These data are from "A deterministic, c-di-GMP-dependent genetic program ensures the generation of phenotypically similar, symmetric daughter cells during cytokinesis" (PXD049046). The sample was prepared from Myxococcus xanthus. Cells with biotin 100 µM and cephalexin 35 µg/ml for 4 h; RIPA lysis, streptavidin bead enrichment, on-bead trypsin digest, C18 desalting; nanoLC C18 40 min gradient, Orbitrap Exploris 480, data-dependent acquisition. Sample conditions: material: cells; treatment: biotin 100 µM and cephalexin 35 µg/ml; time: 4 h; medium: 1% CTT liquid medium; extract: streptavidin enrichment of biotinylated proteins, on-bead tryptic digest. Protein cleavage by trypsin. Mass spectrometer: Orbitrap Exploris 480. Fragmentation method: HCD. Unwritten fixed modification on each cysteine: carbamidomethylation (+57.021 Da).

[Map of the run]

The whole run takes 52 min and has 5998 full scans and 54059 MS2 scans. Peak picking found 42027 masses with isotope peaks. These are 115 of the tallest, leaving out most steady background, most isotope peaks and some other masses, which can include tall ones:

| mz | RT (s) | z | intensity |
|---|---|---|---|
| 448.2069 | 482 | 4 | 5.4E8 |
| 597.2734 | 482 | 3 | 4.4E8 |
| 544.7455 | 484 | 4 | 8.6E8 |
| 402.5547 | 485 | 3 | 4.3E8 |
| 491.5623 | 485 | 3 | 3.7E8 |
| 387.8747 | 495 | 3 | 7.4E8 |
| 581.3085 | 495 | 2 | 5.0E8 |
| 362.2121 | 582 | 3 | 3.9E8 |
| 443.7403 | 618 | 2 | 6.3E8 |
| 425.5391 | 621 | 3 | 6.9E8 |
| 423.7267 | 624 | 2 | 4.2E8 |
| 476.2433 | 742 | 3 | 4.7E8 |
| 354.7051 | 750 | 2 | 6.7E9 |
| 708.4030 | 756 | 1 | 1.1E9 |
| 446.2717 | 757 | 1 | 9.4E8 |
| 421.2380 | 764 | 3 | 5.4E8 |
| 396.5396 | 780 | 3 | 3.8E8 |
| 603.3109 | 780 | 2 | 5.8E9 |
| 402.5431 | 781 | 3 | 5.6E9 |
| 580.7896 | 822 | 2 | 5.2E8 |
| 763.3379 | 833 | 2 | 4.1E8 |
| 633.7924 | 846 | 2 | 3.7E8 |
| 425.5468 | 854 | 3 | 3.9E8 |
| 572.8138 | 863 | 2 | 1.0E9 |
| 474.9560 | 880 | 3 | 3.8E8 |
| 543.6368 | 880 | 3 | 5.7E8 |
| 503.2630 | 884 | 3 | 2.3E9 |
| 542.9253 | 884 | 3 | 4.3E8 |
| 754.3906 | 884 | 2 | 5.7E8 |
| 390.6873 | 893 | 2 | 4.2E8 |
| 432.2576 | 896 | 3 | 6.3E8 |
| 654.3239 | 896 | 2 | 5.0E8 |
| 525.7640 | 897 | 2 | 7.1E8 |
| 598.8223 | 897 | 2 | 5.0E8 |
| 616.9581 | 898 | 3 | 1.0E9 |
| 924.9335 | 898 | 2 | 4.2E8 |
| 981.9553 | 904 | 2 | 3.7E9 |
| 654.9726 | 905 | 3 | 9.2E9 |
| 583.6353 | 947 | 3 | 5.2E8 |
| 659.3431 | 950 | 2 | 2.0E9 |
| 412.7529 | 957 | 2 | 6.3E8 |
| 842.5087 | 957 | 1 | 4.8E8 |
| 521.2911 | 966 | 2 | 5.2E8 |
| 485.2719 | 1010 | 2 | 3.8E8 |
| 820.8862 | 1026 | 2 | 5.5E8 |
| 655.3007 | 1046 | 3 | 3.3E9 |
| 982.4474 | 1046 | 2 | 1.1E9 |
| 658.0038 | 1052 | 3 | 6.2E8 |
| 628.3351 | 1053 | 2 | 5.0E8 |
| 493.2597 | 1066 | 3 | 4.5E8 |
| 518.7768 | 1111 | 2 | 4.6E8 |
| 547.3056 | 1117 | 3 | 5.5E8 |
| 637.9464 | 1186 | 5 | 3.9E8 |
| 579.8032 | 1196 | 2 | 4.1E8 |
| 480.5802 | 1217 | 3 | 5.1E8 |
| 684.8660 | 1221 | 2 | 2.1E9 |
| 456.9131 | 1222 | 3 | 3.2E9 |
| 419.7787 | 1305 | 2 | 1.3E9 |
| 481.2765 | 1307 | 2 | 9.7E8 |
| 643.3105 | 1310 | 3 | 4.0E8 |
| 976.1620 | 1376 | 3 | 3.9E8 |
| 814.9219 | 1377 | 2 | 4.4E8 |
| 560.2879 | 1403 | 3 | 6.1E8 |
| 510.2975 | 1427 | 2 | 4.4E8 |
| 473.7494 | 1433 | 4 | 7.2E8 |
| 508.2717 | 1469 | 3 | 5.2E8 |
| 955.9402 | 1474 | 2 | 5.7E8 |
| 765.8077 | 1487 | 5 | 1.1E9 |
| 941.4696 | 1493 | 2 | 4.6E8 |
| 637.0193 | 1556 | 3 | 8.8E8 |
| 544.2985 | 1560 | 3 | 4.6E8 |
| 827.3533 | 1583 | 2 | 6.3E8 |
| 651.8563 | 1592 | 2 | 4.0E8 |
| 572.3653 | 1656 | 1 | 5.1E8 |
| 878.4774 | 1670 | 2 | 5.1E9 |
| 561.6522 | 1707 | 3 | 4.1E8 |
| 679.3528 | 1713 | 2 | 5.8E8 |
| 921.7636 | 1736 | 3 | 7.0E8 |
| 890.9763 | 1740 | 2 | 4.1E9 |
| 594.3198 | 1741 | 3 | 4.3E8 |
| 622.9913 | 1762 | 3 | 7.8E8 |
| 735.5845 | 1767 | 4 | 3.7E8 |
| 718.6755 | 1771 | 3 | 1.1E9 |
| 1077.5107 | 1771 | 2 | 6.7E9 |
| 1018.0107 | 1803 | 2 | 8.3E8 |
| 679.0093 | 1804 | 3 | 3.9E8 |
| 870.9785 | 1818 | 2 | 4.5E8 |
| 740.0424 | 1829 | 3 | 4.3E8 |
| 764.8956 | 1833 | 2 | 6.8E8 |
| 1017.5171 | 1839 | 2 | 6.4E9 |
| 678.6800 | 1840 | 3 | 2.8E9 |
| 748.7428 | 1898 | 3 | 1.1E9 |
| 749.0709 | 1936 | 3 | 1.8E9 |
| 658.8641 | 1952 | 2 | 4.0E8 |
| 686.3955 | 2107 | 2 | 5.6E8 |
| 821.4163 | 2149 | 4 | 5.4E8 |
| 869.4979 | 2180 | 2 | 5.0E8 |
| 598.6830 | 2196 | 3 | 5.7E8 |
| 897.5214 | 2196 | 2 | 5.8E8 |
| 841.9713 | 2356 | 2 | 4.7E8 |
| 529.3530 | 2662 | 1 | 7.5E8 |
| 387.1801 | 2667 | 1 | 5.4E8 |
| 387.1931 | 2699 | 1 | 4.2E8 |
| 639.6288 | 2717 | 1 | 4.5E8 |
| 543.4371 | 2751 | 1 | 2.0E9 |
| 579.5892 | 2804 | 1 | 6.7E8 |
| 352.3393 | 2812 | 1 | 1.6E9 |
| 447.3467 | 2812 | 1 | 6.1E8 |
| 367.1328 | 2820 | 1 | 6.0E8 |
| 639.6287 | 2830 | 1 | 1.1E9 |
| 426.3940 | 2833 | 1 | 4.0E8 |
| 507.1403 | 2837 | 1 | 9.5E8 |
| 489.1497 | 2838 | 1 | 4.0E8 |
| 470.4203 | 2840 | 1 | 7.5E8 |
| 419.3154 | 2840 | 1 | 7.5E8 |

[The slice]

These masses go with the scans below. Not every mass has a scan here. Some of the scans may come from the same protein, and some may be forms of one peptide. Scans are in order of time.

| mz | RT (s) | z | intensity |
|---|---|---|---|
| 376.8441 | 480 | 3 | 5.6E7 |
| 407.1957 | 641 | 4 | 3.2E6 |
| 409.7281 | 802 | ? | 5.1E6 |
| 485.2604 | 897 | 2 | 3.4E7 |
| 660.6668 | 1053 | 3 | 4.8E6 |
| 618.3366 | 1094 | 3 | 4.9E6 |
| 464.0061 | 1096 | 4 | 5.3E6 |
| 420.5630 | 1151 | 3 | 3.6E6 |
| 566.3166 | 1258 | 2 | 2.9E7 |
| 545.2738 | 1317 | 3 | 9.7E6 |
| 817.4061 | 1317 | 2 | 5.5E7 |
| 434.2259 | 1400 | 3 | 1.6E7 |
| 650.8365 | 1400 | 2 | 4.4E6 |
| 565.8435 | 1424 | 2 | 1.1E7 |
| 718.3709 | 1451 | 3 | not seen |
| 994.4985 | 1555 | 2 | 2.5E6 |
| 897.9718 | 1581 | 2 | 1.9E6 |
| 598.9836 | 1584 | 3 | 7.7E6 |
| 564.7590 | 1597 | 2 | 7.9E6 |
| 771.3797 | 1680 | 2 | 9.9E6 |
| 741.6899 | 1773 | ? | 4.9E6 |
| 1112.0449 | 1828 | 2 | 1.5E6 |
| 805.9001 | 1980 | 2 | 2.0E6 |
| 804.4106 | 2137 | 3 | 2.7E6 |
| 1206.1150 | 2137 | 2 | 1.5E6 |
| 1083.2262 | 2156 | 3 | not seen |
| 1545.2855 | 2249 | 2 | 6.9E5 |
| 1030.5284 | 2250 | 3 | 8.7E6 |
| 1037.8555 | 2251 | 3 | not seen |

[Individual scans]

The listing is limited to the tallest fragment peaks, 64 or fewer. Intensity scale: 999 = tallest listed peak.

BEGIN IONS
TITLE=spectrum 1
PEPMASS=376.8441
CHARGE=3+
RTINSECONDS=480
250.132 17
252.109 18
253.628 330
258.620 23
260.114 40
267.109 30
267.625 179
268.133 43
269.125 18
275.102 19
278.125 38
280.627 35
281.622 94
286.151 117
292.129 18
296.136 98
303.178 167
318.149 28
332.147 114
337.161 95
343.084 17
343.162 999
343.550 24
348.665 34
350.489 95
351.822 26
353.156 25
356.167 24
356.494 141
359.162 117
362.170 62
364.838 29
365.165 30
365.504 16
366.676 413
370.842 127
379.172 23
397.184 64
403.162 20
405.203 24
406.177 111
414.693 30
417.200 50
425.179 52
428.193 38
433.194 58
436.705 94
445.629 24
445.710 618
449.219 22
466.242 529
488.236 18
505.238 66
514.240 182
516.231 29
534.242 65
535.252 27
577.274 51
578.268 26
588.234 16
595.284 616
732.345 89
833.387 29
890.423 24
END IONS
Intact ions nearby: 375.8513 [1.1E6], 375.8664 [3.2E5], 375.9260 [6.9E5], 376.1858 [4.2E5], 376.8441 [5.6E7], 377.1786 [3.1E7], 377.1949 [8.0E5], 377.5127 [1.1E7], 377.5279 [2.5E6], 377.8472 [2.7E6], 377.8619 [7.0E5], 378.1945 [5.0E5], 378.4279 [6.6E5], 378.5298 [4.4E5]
Top candidate: THGTHEYQR
Match confidence: confident, 99%
Protein: Large ribosomal subunit protein uL3 (rplC, Q1D706)
Fragment ions: y8³⁺ at 343.162, y7²⁺ at 445.710, y4 at 595.284, y3 at 466.242, y5²⁺ at 366.676, y8²⁺ at 514.240, b5²⁺ at 267.625, y2 at 303.178, precursor-H2O³⁺ at 370.842, y2-NH3 at 286.151, b6²⁺ at 332.147, b3 at 296.136, y7-H2O²⁺ at 436.705, y5 at 732.345, y8-H2O²⁺ at 505.238, b5 at 534.242, b4 at 397.184, internal-HGTH at 433.194, internal-GTHE at 425.179, y4-H2O at 577.274, y6²⁺ at 417.200, b3-H2O at 278.125, internal-HE at 267.109, y6 at 833.387, b5-H2O at 516.231, b4-H2O at 379.172, b5-H2O²⁺ at 258.620, y3-NH3 at 449.219, internal-YQ at 292.129

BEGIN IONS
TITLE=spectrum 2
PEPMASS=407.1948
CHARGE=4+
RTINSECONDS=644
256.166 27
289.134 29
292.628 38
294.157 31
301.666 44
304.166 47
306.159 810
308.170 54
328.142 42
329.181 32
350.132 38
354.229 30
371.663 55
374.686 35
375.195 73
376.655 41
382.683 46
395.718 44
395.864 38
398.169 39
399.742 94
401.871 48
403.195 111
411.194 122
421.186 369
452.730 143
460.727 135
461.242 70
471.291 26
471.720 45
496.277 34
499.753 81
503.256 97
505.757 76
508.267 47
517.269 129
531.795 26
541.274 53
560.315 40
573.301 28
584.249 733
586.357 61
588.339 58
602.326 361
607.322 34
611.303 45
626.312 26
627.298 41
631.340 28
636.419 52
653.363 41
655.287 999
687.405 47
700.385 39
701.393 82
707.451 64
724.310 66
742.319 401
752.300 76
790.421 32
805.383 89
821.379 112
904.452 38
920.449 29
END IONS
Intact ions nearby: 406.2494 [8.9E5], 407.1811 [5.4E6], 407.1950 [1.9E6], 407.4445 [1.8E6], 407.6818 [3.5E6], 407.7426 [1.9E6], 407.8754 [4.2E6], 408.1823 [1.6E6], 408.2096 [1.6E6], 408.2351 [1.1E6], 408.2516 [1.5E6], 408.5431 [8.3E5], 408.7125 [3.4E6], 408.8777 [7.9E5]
Top candidate: unknown

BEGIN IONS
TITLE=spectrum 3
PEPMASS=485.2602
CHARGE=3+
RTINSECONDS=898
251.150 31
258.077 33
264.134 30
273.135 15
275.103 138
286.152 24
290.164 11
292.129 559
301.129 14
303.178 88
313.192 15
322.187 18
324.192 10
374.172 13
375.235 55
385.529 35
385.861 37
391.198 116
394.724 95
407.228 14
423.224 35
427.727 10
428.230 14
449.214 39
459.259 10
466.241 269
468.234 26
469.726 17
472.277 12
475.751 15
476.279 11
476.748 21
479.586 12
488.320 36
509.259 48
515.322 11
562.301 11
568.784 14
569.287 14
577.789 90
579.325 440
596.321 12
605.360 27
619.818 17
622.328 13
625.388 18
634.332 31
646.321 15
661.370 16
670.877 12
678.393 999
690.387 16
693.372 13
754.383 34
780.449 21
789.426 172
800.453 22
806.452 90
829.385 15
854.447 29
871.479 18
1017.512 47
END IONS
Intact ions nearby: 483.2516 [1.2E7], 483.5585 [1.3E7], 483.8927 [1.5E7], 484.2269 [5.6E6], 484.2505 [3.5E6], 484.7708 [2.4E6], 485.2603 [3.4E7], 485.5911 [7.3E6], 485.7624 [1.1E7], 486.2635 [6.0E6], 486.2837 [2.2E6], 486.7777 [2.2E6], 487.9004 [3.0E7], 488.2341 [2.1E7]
Top candidate: SVIHYNDHITVR
Match confidence: fairly confident, 90%
Protein: Restriction/modification enzyme (MXAN_1808, Q1DBB9)
Fragment ions: y9²⁺ at 577.789, y3 at 375.235, y8²⁺ at 509.259, y8 at 1017.512, y9³⁺ iso1 at 385.861, y4 at 488.320, y9³⁺ at 385.529, y10³⁺ at 423.224, y10²⁺ at 634.332, y7 at 854.447, y5²⁺ at 313.192, b7 at 829.385, y9-H2O²⁺ iso1 at 569.287, y9-H2O²⁺ at 568.784, precursor-NH3³⁺ at 479.586, y7²⁺ at 427.727
Looks chimeric with: YQVIYGAR, 2+, precursor 485.26. Ions: b2 at 292.129, y3 at 303.178, b3 at 391.198, y4 at 466.241, y5 at 579.325, y6 at 678.393, y7 at 806.452

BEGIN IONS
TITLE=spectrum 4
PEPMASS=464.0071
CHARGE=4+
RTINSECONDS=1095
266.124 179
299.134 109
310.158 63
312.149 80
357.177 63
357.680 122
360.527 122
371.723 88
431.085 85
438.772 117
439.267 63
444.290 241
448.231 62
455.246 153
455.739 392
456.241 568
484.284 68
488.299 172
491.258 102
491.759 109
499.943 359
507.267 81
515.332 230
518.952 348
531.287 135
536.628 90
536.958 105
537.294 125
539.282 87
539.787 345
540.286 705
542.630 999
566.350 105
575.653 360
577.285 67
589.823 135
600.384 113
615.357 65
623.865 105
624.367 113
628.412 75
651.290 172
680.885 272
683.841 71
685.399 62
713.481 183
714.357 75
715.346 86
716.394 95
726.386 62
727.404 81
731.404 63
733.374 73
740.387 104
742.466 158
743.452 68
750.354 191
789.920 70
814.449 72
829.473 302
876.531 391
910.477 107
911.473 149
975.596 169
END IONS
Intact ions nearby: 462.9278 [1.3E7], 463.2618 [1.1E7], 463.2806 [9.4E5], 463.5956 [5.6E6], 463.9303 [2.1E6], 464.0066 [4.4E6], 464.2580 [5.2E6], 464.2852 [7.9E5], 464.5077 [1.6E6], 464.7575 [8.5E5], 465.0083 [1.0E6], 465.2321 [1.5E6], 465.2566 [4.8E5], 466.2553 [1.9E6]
Top candidate: GAVAGHNDGVVYIRPSIK
Match confidence: confident, 99%
Protein: Large ribosomal subunit protein uL3 (rplC, Q1D706) (or a close relative)
Fragment ions: y15³⁺ at 542.630, y7 at 876.531, y16³⁺ at 575.653, y13³⁺ at 499.943, y14³⁺ at 518.952, y12²⁺ at 680.885, y4 at 444.290, y6 at 713.481, internal-AGH at 266.124, y8²⁺ at 488.299, y8 at 975.596, y7²⁺ at 438.772, y5 at 600.384, y11²⁺ iso1 at 624.367, y11²⁺ at 623.865, y10²⁺ at 566.350, y11-NH3²⁺ at 615.357

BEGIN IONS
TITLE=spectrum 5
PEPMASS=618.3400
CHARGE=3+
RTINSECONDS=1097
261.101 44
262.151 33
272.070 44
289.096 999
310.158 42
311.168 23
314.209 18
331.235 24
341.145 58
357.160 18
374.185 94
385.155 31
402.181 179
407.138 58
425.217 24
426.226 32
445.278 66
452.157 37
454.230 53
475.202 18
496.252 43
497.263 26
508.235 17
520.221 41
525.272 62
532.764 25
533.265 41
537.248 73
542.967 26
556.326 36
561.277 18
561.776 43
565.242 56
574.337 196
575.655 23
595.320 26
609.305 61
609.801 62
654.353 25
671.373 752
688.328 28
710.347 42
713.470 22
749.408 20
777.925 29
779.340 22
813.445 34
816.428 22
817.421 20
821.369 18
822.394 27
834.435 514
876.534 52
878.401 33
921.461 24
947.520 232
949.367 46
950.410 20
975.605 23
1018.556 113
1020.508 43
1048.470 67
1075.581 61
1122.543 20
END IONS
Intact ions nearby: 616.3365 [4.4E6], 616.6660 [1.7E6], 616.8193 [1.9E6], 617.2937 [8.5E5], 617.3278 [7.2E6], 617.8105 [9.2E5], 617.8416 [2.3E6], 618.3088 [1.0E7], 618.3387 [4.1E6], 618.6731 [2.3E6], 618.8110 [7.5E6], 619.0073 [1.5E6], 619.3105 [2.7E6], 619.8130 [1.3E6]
The same neutral mass as scan 4, in a different charge state and at about the same time. Shared peaks include that scan's y6, y7, y8 and y16³⁺.
Top candidate: GAVAGHNDGVVYIRPSIK
Match confidence: fairly confident, 90%
Protein: Large ribosomal subunit protein uL3 (rplC, Q1D706) (or a close relative)
Fragment ions: y7 at 876.534, b12-H2O²⁺ at 561.776, y15²⁺ at 813.445, y14²⁺ at 777.925, y8 at 975.605, y16³⁺ at 575.655, y6 at 713.470, b9 at 779.340, y13²⁺ at 749.408, b12-H2O at 1122.543
Looks chimeric with: CGALYPENLAK, 2+, precursor 618.31. Ions: b3 at 289.096, y3 at 331.235, b4 at 402.181, y4 at 445.278, b5 at 565.242, y6 at 671.373, y7 at 834.435, y8 at 947.520, y9 at 1018.556, y10 at 1075.581

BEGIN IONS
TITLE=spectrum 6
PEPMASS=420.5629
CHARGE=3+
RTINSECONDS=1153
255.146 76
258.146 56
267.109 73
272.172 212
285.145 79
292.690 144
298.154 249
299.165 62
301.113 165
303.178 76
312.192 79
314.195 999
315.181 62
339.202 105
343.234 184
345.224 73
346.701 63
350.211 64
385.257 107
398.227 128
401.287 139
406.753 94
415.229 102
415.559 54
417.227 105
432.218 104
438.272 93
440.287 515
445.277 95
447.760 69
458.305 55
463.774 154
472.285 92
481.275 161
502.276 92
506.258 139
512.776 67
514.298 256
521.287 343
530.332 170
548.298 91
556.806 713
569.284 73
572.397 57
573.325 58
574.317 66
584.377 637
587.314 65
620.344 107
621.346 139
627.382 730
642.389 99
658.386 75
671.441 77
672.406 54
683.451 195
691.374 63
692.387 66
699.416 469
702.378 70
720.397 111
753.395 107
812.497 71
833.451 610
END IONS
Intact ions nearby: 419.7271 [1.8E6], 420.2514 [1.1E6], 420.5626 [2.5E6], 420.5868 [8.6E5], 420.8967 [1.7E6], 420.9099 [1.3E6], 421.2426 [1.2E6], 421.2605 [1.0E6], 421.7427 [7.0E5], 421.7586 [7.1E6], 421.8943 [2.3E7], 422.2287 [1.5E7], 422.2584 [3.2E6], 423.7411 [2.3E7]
Top candidate: FADNLGKELPR
Match confidence: confident, 99%
Protein: Restriction/modification enzyme (MXAN_1808, Q1DBB9)
Fragment ions: y10²⁺ at 556.806, y6 at 699.416, y9²⁺ at 521.287, y4 at 514.298, y2 at 272.172, internal-ADN at 301.113, y8²⁺ at 463.774, y3 at 385.257, y5 at 642.389, y7²⁺ at 406.753, y10-NH3²⁺ at 548.298, y2-NH3 at 255.146, y7 at 812.497, y9-NH3²⁺ at 512.776, y6²⁺ at 350.211
Looks chimeric with: TIKETFVPPVK, 3+, precursor 420.25. Ions: b3 at 343.234, y4 at 440.287, b5 at 573.325, b6 at 720.397

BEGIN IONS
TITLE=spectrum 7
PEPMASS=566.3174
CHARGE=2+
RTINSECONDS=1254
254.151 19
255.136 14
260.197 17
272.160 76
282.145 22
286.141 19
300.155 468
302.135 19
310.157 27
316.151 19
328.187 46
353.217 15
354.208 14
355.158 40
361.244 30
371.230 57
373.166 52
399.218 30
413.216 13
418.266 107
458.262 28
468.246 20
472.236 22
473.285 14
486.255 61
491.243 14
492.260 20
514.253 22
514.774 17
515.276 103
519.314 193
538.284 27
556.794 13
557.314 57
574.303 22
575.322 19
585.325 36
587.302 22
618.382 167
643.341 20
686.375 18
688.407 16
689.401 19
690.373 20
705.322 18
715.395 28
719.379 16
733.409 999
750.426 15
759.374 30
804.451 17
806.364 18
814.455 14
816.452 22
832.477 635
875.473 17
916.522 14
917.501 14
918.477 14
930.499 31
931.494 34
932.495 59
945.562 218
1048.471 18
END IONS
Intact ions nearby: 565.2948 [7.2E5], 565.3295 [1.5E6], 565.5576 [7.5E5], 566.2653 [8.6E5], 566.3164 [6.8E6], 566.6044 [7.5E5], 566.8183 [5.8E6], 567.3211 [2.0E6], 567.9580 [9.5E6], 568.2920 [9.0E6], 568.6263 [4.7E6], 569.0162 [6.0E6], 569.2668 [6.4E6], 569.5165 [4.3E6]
Top candidate: GELVDVTGITK
Match confidence: confident, 99%
Protein: Large ribosomal subunit protein uL3 (rplC, Q1D706)
Fragment ions: y7 at 733.409, y8 at 832.477, b3 at 300.155, y9 at 945.562, y5 at 519.314, y6 at 618.382, y4 at 418.266, a3 at 272.160, a5 at 486.255, internal-VTGI at 371.230, precursor-H2O²⁺ at 557.314, internal-LVD at 328.187, y3 at 361.244, y7-H2O at 715.395, b3-H2O at 282.145, b5 at 514.253, internal-DVT at 316.151, y9²⁺ at 473.285

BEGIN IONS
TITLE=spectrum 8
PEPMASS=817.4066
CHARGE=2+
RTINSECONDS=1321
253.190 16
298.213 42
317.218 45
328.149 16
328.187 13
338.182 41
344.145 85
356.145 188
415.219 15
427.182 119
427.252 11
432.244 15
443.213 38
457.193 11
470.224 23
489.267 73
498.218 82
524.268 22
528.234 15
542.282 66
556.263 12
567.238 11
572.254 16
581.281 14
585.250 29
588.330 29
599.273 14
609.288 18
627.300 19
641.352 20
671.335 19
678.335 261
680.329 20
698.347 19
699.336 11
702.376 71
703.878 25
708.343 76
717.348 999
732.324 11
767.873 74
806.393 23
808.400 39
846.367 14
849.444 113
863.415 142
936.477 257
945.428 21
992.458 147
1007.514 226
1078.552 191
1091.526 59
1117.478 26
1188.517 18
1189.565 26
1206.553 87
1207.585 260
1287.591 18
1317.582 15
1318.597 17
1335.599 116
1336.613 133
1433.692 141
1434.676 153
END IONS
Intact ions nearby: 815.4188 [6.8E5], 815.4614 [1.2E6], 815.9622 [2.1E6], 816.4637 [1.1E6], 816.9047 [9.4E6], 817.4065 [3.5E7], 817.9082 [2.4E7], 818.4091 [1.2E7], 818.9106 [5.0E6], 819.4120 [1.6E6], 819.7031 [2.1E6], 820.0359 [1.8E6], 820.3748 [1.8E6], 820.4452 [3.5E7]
Top candidate: VTPEEAASFNVGDAVK
Match confidence: confident, 99%
Protein: Large ribosomal subunit protein uL3 (rplC, Q1D706)
Fragment ions: y14²⁺ at 717.348, y12 at 1207.585, y9 at 936.477, y10 at 1007.514, y11 at 1078.552, internal-PEE at 356.145, y14 at 1433.692, internal-PEEA at 427.182, y8 at 849.444, internal-PEEAA at 498.218, y14-H2O²⁺ at 708.343, y15²⁺ at 767.873, y5 at 489.267, y7 at 702.376, y3 at 317.218, precursor-H2O²⁺ at 808.400, y6 at 588.330, internal-PEEAAS at 585.250, b7-H2O at 680.329, b6 at 627.300, b6-H2O at 609.288, b13 iso1 at 1318.597, internal-TPE at 328.149, b13 at 1317.582, y4-NH3 at 415.219, y4 at 432.244, b5 at 556.263, internal-TPEE at 457.193
Looks chimeric with: VVVEDVEGQPGWYR, 2+, precursor 816.90. Ions: b3 at 298.213, y2 at 338.182, b4 at 427.252, b5 at 542.282, y4 at 581.281, b6 at 641.352, y5 at 678.335, y6 at 806.393, y7 at 863.415, y8 at 992.458, y9 at 1091.526, y10 at 1206.553, y11 at 1335.599

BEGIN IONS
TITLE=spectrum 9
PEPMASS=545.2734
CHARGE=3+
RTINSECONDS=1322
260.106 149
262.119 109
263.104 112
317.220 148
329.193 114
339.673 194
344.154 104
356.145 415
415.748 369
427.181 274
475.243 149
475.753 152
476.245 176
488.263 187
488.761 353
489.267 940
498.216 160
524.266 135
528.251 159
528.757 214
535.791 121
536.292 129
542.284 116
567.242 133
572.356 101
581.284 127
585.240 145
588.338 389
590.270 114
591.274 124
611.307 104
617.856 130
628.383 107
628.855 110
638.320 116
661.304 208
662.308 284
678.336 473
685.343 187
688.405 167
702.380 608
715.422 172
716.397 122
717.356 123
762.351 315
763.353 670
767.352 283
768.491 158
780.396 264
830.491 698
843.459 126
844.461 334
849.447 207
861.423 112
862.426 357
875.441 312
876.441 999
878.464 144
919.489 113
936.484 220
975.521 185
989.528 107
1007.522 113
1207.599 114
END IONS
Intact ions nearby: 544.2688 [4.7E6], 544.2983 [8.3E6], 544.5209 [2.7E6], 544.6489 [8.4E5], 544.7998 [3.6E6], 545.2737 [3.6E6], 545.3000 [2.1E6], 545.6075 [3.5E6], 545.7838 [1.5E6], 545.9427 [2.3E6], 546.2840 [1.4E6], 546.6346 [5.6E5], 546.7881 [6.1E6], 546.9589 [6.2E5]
The same neutral mass as scan 8, in a different charge state and at about the same time. Recurring here: scan 8's y5, y6, y7, y8, y9, y10, y12 and y14²⁺.
Top candidate: VTPEEAASFNVGDAVK
Match confidence: confident, 99%
Protein: Large ribosomal subunit protein uL3 (rplC, Q1D706)
Fragment ions: y5 at 489.267, y7 at 702.380, internal-PEE at 356.145, y6 at 588.338, b8-H2O at 767.352, y9 at 936.484, y8 at 849.447, y3 at 317.220, y14²⁺ at 717.356, y12 at 1207.599, y10 at 1007.522
Looks chimeric with: VLLTADGGWR, 2+, precursor 544.30. Ions: y4 at 475.243, y5 at 590.270, y6 at 661.304, y7 at 762.351, y8 at 875.441

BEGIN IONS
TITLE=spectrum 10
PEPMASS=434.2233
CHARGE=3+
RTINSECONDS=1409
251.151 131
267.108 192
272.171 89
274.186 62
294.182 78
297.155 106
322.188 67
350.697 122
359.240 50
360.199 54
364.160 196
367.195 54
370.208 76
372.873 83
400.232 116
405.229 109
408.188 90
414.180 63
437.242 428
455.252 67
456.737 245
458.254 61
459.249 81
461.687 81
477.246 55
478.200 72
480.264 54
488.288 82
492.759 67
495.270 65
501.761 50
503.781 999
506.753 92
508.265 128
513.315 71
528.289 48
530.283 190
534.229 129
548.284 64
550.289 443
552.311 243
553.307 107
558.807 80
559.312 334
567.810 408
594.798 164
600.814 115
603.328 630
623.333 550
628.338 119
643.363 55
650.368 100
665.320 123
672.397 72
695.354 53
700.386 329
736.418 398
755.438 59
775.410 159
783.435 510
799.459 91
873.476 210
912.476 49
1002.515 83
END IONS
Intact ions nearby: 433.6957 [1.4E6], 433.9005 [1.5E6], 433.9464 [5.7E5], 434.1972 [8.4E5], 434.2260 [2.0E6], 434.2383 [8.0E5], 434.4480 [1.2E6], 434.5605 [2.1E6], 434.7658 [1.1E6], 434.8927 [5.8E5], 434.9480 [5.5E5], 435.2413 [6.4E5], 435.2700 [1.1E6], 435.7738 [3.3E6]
Top candidate: DGITDVGLAHFR
Match confidence: fairly confident, 90%
Protein: Restriction/modification enzyme (MXAN_1808, Q1DBB9)
Fragment ions: y6 at 700.386, y4 at 530.283, y9²⁺ at 508.265, y6²⁺ at 350.697, y7²⁺ at 400.232, y7 at 799.459, y3 at 459.249, y2 at 322.188, y5 at 643.363

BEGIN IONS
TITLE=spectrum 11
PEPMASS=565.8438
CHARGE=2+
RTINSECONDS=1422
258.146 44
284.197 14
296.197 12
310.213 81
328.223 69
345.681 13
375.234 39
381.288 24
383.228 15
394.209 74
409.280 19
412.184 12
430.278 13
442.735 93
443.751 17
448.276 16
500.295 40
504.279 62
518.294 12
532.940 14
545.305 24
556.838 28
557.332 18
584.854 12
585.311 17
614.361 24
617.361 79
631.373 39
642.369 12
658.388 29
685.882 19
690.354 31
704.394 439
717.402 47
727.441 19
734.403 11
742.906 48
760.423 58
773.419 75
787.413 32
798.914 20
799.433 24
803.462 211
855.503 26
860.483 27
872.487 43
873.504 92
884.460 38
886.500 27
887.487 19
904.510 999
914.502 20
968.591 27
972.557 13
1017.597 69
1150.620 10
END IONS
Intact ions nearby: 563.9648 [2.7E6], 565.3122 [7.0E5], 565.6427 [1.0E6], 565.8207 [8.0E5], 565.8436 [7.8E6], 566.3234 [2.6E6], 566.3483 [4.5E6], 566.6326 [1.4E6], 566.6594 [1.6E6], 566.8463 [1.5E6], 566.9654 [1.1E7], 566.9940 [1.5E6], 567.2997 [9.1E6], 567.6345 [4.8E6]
Top candidate: IITVSLETVR
Match confidence: confident, 99%
Protein: Restriction/modification enzyme (MXAN_1808, Q1DBB9)
Fragment ions: y8 at 904.510, y6 at 704.394, y7 at 803.462, b3-H2O at 310.213, y5 at 617.361, b3 at 328.223, y9 at 1017.597, y4 at 504.279, y9-H2O²⁺ at 500.295, y3 at 375.234, precursor-H2O²⁺ at 556.838, y8-H2O at 886.500, y8-NH3 at 887.487, b4-H2O at 409.280, precursor-NH3²⁺ at 557.332, y8-H2O²⁺ at 443.751
Looks chimeric with: TGVLEIETIR, 2+, precursor 565.83. Ions: b3 at 258.146, y4 at 518.294, y5 at 631.373, y6 at 760.423, y7 at 873.504

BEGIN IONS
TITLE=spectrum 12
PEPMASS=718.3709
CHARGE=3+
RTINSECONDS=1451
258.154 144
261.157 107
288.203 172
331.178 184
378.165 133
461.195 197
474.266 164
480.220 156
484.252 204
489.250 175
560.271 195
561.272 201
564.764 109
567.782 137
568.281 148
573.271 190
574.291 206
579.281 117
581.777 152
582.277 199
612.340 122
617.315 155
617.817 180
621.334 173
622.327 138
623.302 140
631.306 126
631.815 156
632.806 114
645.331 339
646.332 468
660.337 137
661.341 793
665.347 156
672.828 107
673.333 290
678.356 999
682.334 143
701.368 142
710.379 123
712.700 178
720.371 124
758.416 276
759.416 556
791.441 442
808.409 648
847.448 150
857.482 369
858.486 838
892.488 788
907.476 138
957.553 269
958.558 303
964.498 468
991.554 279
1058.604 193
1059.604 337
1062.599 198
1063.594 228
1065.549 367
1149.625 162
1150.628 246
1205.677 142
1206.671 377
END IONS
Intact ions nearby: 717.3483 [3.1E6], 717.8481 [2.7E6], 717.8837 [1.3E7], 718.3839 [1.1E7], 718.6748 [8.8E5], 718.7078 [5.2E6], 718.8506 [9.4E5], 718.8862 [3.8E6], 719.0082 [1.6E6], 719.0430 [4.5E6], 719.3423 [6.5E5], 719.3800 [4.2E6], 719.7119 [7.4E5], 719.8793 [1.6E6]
Top candidate: RTPEKDNYSAVTIGFGEIR
Match confidence: confident, 99%
Protein: Large ribosomal subunit protein uL3 (rplC, Q1D706)
Fragment ions: y6 at 678.356, y8 at 892.488, y7 at 791.441, y9 at 991.554, y10 iso1 at 1063.594, b4 at 484.252, b10²⁺ iso1 at 582.277, y10 at 1062.599, precursor-NH3³⁺ at 712.700, y5 at 621.334, y2 at 288.203, y4 at 474.266, y11 at 1149.625, b10²⁺ at 581.777, b2 at 258.154, b11²⁺ at 631.306, b5 at 612.340, b12-H2O²⁺ at 672.828
Looks chimeric with: TEFTVVLANAGANK, 2+, precursor 717.88. Ions: y2 at 261.157, b3 at 378.165, y6 at 574.291, y7 at 645.331, y8 at 758.416, y9 at 857.482

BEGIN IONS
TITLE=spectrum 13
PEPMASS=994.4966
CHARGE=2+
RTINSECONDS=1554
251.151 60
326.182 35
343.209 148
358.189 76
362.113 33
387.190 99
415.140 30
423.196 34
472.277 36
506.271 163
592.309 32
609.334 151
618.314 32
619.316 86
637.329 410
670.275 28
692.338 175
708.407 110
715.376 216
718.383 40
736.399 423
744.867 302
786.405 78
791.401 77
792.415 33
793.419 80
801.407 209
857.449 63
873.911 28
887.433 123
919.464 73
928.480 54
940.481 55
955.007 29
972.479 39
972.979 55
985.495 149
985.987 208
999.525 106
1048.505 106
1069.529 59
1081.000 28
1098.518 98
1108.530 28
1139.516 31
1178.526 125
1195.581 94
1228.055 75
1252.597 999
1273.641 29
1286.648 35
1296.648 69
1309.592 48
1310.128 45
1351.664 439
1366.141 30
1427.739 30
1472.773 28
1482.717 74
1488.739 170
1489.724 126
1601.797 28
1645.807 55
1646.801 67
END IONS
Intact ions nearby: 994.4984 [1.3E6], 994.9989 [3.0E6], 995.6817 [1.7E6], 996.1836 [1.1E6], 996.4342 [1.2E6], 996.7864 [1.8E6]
Top candidate: TLGDLHVGFEQVGEYPAR
Match confidence: confident, 99%
Protein: Restriction/modification enzyme (MXAN_1808, Q1DBB9)
Fragment ions: y11 at 1252.597, y12 at 1351.664, b7 at 736.399, b6 at 637.329, y13²⁺ at 744.867, y14²⁺ at 801.407, precursor-NH3²⁺ at 985.987, y6 at 692.338, y13 at 1488.739, y4 at 506.271, a6 at 609.334, precursor-H2O²⁺ at 985.495, y3 at 343.209, y16²⁺ at 887.433, a7 at 708.407, y9 at 1048.505, b4 at 387.190, y10 at 1195.581, b6-H2O at 619.316, b8 at 793.419, y7 at 791.401, b14 at 1482.717, y8 at 919.464, b12 at 1296.648, b15 iso1 at 1646.801, internal-LH at 251.151, b10 at 1069.529, b15 at 1645.807, b9 at 940.481, b7-H2O at 718.383, y3-NH3 at 326.182, internal-GDLH at 423.196, y14 at 1601.797

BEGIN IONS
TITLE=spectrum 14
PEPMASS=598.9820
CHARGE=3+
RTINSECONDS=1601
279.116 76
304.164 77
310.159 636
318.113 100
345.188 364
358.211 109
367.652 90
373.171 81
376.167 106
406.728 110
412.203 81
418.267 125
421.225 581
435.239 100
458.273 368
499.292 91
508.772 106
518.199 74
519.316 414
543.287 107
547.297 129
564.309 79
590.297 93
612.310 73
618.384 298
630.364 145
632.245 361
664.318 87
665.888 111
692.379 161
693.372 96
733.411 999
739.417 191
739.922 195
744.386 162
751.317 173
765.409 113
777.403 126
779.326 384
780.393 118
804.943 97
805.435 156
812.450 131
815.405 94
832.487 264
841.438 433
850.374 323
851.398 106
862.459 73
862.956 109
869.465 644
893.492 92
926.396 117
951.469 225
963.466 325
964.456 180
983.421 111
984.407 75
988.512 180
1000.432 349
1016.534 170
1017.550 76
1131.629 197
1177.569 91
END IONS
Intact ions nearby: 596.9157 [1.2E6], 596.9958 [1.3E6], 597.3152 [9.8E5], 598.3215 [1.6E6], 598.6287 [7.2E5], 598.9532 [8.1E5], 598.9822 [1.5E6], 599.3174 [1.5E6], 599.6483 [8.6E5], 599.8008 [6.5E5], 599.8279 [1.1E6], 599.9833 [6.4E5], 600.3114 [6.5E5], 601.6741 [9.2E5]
Against scan 7, this peptide measures about 663.30 Da heavier. Recurring here: that scan's y4, y5, y6, y7 and y8. Shifted by that mass, divided by the ion's charge: that scan's b3 to 963.466 (b9 here), b5 to 1177.569 (b11 here), y9²⁺ to 804.943 (y15²⁺ here).
Top candidate: ADMFAKGELVDVTGITK
Match confidence: confident, 99%
Protein: Large ribosomal subunit protein uL3 (rplC, Q1D706)
Fragment ions: y7 at 733.411, y5 at 519.316, b9 at 963.466, b8 at 850.374, y6 at 618.384, y8 at 832.487, y11 at 1131.629, y14²⁺ iso1 at 739.922, y14²⁺ at 739.417, y12²⁺ at 630.364, y4 at 418.267, y13²⁺ at 665.888, y16²⁺ iso1 at 862.956, b3 at 318.113, y15²⁺ at 804.943, b11 at 1177.569, b6 at 664.318, internal-DVTG at 373.171, b5-H2O at 518.199, y16²⁺ at 862.459

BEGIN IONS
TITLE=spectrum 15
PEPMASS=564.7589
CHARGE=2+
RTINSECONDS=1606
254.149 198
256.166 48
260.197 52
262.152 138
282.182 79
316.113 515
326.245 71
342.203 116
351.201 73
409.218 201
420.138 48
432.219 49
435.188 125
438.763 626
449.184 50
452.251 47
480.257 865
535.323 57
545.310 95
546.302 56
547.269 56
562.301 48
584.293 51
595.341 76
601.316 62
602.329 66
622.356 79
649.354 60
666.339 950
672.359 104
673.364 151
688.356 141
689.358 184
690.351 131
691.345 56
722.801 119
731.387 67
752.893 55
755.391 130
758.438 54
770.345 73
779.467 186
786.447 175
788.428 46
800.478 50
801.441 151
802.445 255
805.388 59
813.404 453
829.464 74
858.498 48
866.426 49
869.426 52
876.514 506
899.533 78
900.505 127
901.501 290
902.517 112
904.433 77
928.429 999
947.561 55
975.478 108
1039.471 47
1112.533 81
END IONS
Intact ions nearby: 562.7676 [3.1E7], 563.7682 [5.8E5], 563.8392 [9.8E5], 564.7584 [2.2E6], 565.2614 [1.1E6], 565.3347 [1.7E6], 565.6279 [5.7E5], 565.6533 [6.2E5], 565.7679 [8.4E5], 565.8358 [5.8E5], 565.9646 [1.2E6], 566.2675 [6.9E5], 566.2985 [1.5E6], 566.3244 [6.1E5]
Top candidate: AEDFWAFSR
Match confidence: confident, 99%
Protein: Restriction/modification enzyme (MXAN_1808, Q1DBB9)
Fragment ions: y7 at 928.429, y5 at 666.339, y4 at 480.257, b3 at 316.113, y6 at 813.404, y3 at 409.218, y2 at 262.152, internal-DFW at 449.184, y8-H2O at 1039.471
Looks chimeric with: EDVHAAFVQAGLTGFK, 3+, precursor 563.96. Ions: y3 at 351.201, y4 at 452.251, y6 at 622.356, b7 at 770.345

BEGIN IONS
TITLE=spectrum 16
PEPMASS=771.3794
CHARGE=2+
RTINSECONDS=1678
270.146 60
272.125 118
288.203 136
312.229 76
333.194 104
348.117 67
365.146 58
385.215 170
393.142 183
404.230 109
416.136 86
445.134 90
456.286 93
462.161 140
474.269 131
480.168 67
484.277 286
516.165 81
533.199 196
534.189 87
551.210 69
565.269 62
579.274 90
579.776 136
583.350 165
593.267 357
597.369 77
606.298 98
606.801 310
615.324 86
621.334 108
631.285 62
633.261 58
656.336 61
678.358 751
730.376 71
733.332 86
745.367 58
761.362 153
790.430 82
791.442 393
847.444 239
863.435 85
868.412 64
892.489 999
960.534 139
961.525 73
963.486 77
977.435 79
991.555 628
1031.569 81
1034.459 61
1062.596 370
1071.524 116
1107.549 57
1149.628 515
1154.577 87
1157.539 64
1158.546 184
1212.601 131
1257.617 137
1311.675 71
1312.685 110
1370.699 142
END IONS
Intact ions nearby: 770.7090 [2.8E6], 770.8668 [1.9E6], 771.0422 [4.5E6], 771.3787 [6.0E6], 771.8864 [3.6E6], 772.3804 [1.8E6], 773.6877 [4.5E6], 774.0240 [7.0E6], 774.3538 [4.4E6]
Against scan 12, the neutral mass is about 611.35 Da lighter. Shared peaks include that scan's y4, y5, y6, y7, y8, y9, y10 and y11.
Top candidate: DNYSAVTIGFGEIR
Match confidence: confident, 99%
Protein: Large ribosomal subunit protein uL3 (rplC, Q1D706)
Fragment ions: y8 at 892.489, y6 at 678.358, y9 at 991.555, y11 at 1149.628, y7 at 791.442, y10 at 1062.596, b5-H2O at 533.199, b3 at 393.142, b4-H2O at 462.161, y2 at 288.203, y4 at 474.269, y12 at 1312.685, y5 at 621.334, b5-NH3 at 534.189, b5 at 551.210, b4 at 480.168, a3 at 365.146

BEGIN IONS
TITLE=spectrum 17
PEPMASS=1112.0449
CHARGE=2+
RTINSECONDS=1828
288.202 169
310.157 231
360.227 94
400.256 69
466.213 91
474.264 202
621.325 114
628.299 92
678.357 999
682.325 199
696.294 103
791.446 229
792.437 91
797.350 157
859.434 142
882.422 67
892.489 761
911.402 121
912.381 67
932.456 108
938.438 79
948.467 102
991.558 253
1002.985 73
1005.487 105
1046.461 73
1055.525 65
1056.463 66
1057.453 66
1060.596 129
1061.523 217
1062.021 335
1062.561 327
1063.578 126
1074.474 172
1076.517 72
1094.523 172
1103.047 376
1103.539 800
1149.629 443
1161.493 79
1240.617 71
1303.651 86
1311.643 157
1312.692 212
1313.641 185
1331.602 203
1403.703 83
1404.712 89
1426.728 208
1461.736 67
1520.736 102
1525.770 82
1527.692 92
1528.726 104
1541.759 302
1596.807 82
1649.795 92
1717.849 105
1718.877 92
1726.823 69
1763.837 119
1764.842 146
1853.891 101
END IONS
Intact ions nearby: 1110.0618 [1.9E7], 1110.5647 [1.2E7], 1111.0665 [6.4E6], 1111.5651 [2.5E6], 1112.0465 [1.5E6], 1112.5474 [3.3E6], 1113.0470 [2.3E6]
Relative to scan 12, this peptide measures about 69.98 Da heavier. Recurring here: that scan's y2, y4, y5, y6, y7, y8, y9 and y11. Moved by the same mass: scan 12's b5 to 682.325 (b4 here).
Top candidate: TPEK(+226.08)DNYSAVTIGFGEIR
Match confidence: fairly confident, 85%
Not ruled out: anything else (doubtful, 15%)
Protein: Large ribosomal subunit protein uL3 (rplC, Q1D706)
Fragment ions: y6 at 678.357, precursor-NH3²⁺ at 1103.539, y8 at 892.489, y11 at 1149.629, precursor-H2O²⁺ at 1103.047, y17²⁺ iso1 at 1062.021, y14 at 1541.759, y9 at 991.558, y7 at 791.446, y17²⁺ at 1061.523, y12 at 1312.692, y13 at 1426.728, b10 at 1331.602, y4 at 474.264, b4 at 682.325, b7 at 1074.474, y2 at 288.202, b5 at 797.350, b6 at 911.402, y5 at 621.325, b12-NH3 at 1528.726, y15²⁺ at 948.467, b12-H2O at 1527.692, b8 at 1161.493, a7 at 1046.461, b7-H2O at 1056.463

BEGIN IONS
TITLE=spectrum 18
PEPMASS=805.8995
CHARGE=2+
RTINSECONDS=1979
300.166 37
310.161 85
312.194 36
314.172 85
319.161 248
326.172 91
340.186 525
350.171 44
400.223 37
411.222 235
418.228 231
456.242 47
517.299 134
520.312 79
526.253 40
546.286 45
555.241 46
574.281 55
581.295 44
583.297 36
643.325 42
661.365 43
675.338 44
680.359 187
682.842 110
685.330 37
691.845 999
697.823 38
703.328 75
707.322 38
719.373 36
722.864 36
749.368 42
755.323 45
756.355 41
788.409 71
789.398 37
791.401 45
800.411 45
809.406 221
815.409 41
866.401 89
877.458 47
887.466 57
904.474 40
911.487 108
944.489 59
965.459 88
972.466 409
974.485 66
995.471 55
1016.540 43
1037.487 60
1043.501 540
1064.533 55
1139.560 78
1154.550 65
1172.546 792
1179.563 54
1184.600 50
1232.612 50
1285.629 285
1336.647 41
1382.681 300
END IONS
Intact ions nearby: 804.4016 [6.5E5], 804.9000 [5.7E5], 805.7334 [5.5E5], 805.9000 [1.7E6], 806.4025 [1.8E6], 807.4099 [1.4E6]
Top candidate: DIPLEAYEYVVN(+0.98)GK
Match confidence: fairly confident, 95%
Protein: Restriction/modification enzyme (MXAN_1808, Q1DBB9)
Fragment ions: y12²⁺ at 691.845, y10 at 1172.546, y9 at 1043.501, internal-PLE at 340.186, y8 at 972.466, y12 at 1382.681, y11 at 1285.629, y3 at 319.161, internal-PLEA at 411.222, y4 at 418.228, y7 at 809.406, y6 at 680.359, y5 at 517.299, y12-H2O²⁺ at 682.842, b3 at 326.172, internal-LEA at 314.172, internal-PLEAYE at 703.328, internal-YEYV at 555.241, y7-H2O at 791.401, y11²⁺ at 643.325

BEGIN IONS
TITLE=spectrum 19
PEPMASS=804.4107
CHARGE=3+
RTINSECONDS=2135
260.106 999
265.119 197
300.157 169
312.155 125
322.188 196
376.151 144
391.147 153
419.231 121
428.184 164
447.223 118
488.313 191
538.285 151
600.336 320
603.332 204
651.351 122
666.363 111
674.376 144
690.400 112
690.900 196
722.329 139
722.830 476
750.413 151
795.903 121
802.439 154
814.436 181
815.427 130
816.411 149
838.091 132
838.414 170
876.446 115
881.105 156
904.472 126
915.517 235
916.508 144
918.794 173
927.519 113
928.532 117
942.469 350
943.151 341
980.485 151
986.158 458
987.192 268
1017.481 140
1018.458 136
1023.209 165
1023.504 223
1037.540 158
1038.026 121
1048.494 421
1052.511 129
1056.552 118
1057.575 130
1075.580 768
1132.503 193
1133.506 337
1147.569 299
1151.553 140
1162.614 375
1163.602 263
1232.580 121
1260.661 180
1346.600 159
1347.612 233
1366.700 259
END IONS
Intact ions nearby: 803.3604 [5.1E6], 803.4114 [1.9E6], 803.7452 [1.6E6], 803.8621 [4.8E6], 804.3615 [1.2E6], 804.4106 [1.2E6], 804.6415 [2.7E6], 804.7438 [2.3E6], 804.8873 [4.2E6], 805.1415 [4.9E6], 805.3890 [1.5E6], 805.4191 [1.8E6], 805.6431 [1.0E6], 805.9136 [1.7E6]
Top candidate: TYYAPSNAALVIVGDFEPEQVK
Match confidence: fairly confident, 90%
Protein: Peptidase, M16 (Pitrilysin) family (MXAN_1623, Q1DBU8)
Fragment ions: y9 at 1048.494, y5 at 600.336, y10 at 1147.569, b2 at 265.119, y11 at 1260.661, b3 at 428.184, b11 at 1151.553, b10 at 1052.511, y7 at 876.446

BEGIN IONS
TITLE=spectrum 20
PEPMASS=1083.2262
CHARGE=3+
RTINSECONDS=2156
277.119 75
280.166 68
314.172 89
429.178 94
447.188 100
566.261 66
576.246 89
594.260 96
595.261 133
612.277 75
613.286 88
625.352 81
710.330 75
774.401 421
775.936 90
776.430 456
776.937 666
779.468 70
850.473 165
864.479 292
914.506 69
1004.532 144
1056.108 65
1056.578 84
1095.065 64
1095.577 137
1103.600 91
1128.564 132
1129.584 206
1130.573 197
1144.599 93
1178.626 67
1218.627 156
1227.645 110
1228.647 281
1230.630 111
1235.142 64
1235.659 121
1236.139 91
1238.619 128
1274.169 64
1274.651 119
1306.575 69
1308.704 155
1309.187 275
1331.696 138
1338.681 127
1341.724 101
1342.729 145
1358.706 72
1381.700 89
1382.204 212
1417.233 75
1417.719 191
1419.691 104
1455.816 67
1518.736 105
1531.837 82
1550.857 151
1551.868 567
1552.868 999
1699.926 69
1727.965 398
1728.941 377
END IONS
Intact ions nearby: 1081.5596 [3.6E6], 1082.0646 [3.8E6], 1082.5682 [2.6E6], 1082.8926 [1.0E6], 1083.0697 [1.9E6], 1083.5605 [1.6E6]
Top candidate: IGMTQVFNDEGNLVPVTVIDVGTCQVVGKR at M+2
Match confidence: tentative, 55%
Not ruled out: IGMTQVFNDEGN(+0.98)LVPVTVIDVGTCQVVGKR at M+1 (doubtful, 30%)
Protein: Large ribosomal subunit protein uL3 (rplC, Q1D706)
Fragment ions (first sequence): y16²⁺ at 864.479, y11 at 1218.627, y9 at 1004.532, b14 at 1518.736, y10 at 1103.600, y14 at 1531.837, b12 at 1306.575, y23²⁺ at 1235.142

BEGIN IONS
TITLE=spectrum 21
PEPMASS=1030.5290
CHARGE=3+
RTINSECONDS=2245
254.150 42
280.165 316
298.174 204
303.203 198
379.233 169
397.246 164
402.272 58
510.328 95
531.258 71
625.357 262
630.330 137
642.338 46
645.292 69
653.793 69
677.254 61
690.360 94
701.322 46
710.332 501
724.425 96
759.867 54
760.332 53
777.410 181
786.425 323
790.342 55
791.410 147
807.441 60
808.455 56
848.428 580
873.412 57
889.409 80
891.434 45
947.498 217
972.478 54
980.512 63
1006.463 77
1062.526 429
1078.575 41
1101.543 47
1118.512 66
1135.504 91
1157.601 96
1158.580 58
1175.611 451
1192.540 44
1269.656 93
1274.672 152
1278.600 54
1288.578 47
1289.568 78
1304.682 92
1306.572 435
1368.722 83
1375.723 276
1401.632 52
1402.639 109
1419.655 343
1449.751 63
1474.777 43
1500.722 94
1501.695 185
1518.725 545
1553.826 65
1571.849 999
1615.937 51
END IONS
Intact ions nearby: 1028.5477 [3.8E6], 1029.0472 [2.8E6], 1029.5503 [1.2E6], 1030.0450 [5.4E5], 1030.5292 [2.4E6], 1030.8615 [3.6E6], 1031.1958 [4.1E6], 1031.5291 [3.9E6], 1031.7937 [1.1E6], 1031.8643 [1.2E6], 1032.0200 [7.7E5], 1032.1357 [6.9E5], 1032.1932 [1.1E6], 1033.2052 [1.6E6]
Top candidate: IGMTQVFNDEGNLVPVTVIDVGTCQVVGK
Match confidence: confident, 99%
Protein: Large ribosomal subunit protein uL3 (rplC, Q1D706)
Fragment ions: y15 at 1571.849, y8 at 848.428, b14 at 1518.725, y11 at 1175.611, b12 at 1306.572, y10 at 1062.526, b13 at 1419.655, y15²⁺ at 786.425, internal-PVT-H2O at 280.165, y13 at 1375.723, internal-PVTVID at 625.357, y9 at 947.498, internal-PVT at 298.174, y3 at 303.203, b14-NH3 at 1501.695, internal-VPVT at 397.246, y12 at 1274.672, y7 at 791.410, b6 at 630.330, b13-NH3 at 1402.639, y11-H2O at 1157.601, internal-PVTVI at 510.328, y6 at 690.360, b14-H2O at 1500.722, b10 at 1135.504, b9 at 1006.463, b5 at 531.258, y15-H2O at 1553.826, y11-NH3 at 1158.580, y4 at 402.272, b13-H2O at 1401.632, b12-H2O at 1288.578, b8 at 891.434, b11 at 1192.540, y14 at 1474.777

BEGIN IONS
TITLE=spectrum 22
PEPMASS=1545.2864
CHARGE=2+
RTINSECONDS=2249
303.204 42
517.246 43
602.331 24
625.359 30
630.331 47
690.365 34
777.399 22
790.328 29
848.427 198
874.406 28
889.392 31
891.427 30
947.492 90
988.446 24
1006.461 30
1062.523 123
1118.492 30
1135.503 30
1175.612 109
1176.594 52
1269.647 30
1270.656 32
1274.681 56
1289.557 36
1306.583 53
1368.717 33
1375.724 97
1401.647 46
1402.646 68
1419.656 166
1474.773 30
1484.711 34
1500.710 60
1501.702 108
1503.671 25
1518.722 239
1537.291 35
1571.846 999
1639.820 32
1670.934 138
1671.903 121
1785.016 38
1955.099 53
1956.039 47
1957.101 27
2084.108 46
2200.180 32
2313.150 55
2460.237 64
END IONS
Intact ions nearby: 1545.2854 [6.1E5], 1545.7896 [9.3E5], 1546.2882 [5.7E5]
Same neutral mass as scan 21, at another charge and at about the same time. Recurring here: scan 21's y8, y9, y10, y11, y12, y13, y14 and y15.
Top candidate: IGMTQVFNDEGNLVPVTVIDVGTCQVVGK
Match confidence: confident, 99%
Protein: Large ribosomal subunit protein uL3 (rplC, Q1D706)
Fragment ions: y15 at 1571.846, b14 at 1518.722, y8 at 848.427, b13 at 1419.656, y16 at 1670.934, y10 at 1062.523, y11 at 1175.612, b14-NH3 at 1501.702, y13 at 1375.724, y9 at 947.492, b13-NH3 at 1402.646, y23 at 2460.237, b14-H2O at 1500.710, y12 at 1274.681, y22 at 2313.150, y19 at 1955.099, b12 at 1306.583, b6 at 630.331, b13-H2O at 1401.647, y20 at 2084.108, y3 at 303.204, b12-NH3 at 1289.557, y6 at 690.365, b10-NH3 at 1118.492, b8 at 891.427, internal-PVTVID at 625.359, b10 at 1135.503, b9 at 1006.461, y14 at 1474.773, b8-NH3 at 874.406, a6 at 602.331, b9-H2O at 988.446, b7 at 777.399

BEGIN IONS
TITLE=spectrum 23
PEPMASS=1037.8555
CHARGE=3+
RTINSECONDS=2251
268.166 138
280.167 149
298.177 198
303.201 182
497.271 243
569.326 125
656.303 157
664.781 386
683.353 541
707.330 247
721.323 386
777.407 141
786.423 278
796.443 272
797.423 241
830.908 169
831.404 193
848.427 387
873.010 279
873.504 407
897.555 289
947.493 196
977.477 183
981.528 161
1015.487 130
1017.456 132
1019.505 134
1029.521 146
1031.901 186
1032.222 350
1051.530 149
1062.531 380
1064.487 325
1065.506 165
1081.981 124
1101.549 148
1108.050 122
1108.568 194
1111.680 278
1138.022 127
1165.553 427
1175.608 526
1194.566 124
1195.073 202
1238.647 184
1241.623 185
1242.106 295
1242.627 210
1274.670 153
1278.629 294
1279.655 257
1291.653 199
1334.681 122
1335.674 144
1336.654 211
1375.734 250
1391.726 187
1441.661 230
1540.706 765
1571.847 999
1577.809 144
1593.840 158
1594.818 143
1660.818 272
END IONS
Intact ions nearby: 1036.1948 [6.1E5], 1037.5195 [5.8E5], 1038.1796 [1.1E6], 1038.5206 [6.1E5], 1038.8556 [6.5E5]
Top candidate: IGMTQVFNDEGNLVPVTVIDVGTCQVVGK, carrying a sodium ion in place of a proton (+21.982 Da) at an undetermined site
Match confidence: tentative, 40%
Not ruled out: anything else (tentative, 60%)
Protein: Large ribosomal subunit protein uL3 (rplC, Q1D706), if the peptide is right
Fragment ions: y15 at 1571.847, b14 at 1540.706, y11 at 1175.608, y8 at 848.427, y10 at 1062.531, y15²⁺ at 786.423, y13 at 1375.734, b13 at 1441.661, internal-PVT at 298.177, y9 at 947.493, y8-NH3 at 831.404, y23²⁺ at 1241.623, y3 at 303.201, y12 at 1274.670, internal-PVT-H2O at 280.167, b7 at 777.407

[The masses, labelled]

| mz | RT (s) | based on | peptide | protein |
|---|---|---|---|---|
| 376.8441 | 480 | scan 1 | THGTHEYQR | rplC |
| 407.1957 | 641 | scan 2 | unknown | - |
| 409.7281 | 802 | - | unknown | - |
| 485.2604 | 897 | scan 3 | SVIHYNDHITVR | Restriction/modification enzyme (Q1DBB9) |
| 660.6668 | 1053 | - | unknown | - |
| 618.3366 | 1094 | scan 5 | GAVAGHNDGVVYIRPSIK | rplC (or a close relative) |
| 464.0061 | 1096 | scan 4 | GAVAGHNDGVVYIRPSIK | rplC (or a close relative) |
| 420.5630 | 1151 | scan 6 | FADNLGKELPR | Restriction/modification enzyme (Q1DBB9) |
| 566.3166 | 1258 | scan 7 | GELVDVTGITK | rplC |
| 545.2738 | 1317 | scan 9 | VTPEEAASFNVGDAVK | rplC |
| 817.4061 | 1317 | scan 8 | VTPEEAASFNVGDAVK | rplC |
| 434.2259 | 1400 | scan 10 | DGITDVGLAHFR | Restriction/modification enzyme (Q1DBB9) |
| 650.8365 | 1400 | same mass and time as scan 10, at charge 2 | DGITDVGLAHFR | Restriction/modification enzyme (Q1DBB9) |
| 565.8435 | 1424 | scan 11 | IITVSLETVR | Restriction/modification enzyme (Q1DBB9) |
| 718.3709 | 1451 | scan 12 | RTPEKDNYSAVTIGFGEIR | rplC |
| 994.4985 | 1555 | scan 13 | TLGDLHVGFEQVGEYPAR | Restriction/modification enzyme (Q1DBB9) |
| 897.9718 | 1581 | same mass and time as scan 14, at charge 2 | ADMFAKGELVDVTGITK | rplC |
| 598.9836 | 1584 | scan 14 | ADMFAKGELVDVTGITK | rplC |
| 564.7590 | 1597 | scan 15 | AEDFWAFSR | Restriction/modification enzyme (Q1DBB9) |
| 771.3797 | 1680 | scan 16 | DNYSAVTIGFGEIR | rplC |
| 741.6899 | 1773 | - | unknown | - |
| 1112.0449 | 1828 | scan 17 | TPEK(+226.08)DNYSAVTIGFGEIR | rplC |
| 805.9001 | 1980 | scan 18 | DIPLEAYEYVVN(+0.98)GK | Restriction/modification enzyme (Q1DBB9) |
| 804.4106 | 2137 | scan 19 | TYYAPSNAALVIVGDFEPEQVK | Peptidase, M16 (Pitrilysin) family (Q1DBU8) |
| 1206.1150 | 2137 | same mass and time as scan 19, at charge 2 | TYYAPSNAALVIVGDFEPEQVK | Peptidase, M16 (Pitrilysin) family (Q1DBU8) |
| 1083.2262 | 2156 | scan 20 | IGMTQVFNDEGNLVPVTVIDVGTCQVVGKR at M+2 (uncertain) | rplC |
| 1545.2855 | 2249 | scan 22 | IGMTQVFNDEGNLVPVTVIDVGTCQVVGK | rplC |
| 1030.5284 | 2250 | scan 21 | IGMTQVFNDEGNLVPVTVIDVGTCQVVGK | rplC |
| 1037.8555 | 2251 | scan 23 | IGMTQVFNDEGNLVPVTVIDVGTCQVVGK with a sodium ion in place of a proton (+21.982 Da) (unlocalised) (only a guess) | rplC, if the peptide is right |

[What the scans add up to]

- Scans 1, 4, 5, 7, 8, 9, 12, 14, 16, 17, 20, 21 and 22: 10 peptides of Large ribosomal subunit protein uL3 (rplC, Q1D706). These scans cover residues 9-56, 84-116, 136-144 and 194-211 of its 224 residues. 1 of the peptides could also come from a close relative. Scan 23 may belong here too.
- Scans 3, 6, 10, 11, 13, 15 and 18: 7 peptides of Restriction/modification enzyme (MXAN_1808, Q1DBB9). These scans cover residues 1439-1450, 1480-1490, 1497-1505, 1509-1526, 1552-1577 and 1622-1631 of its 1656 residues.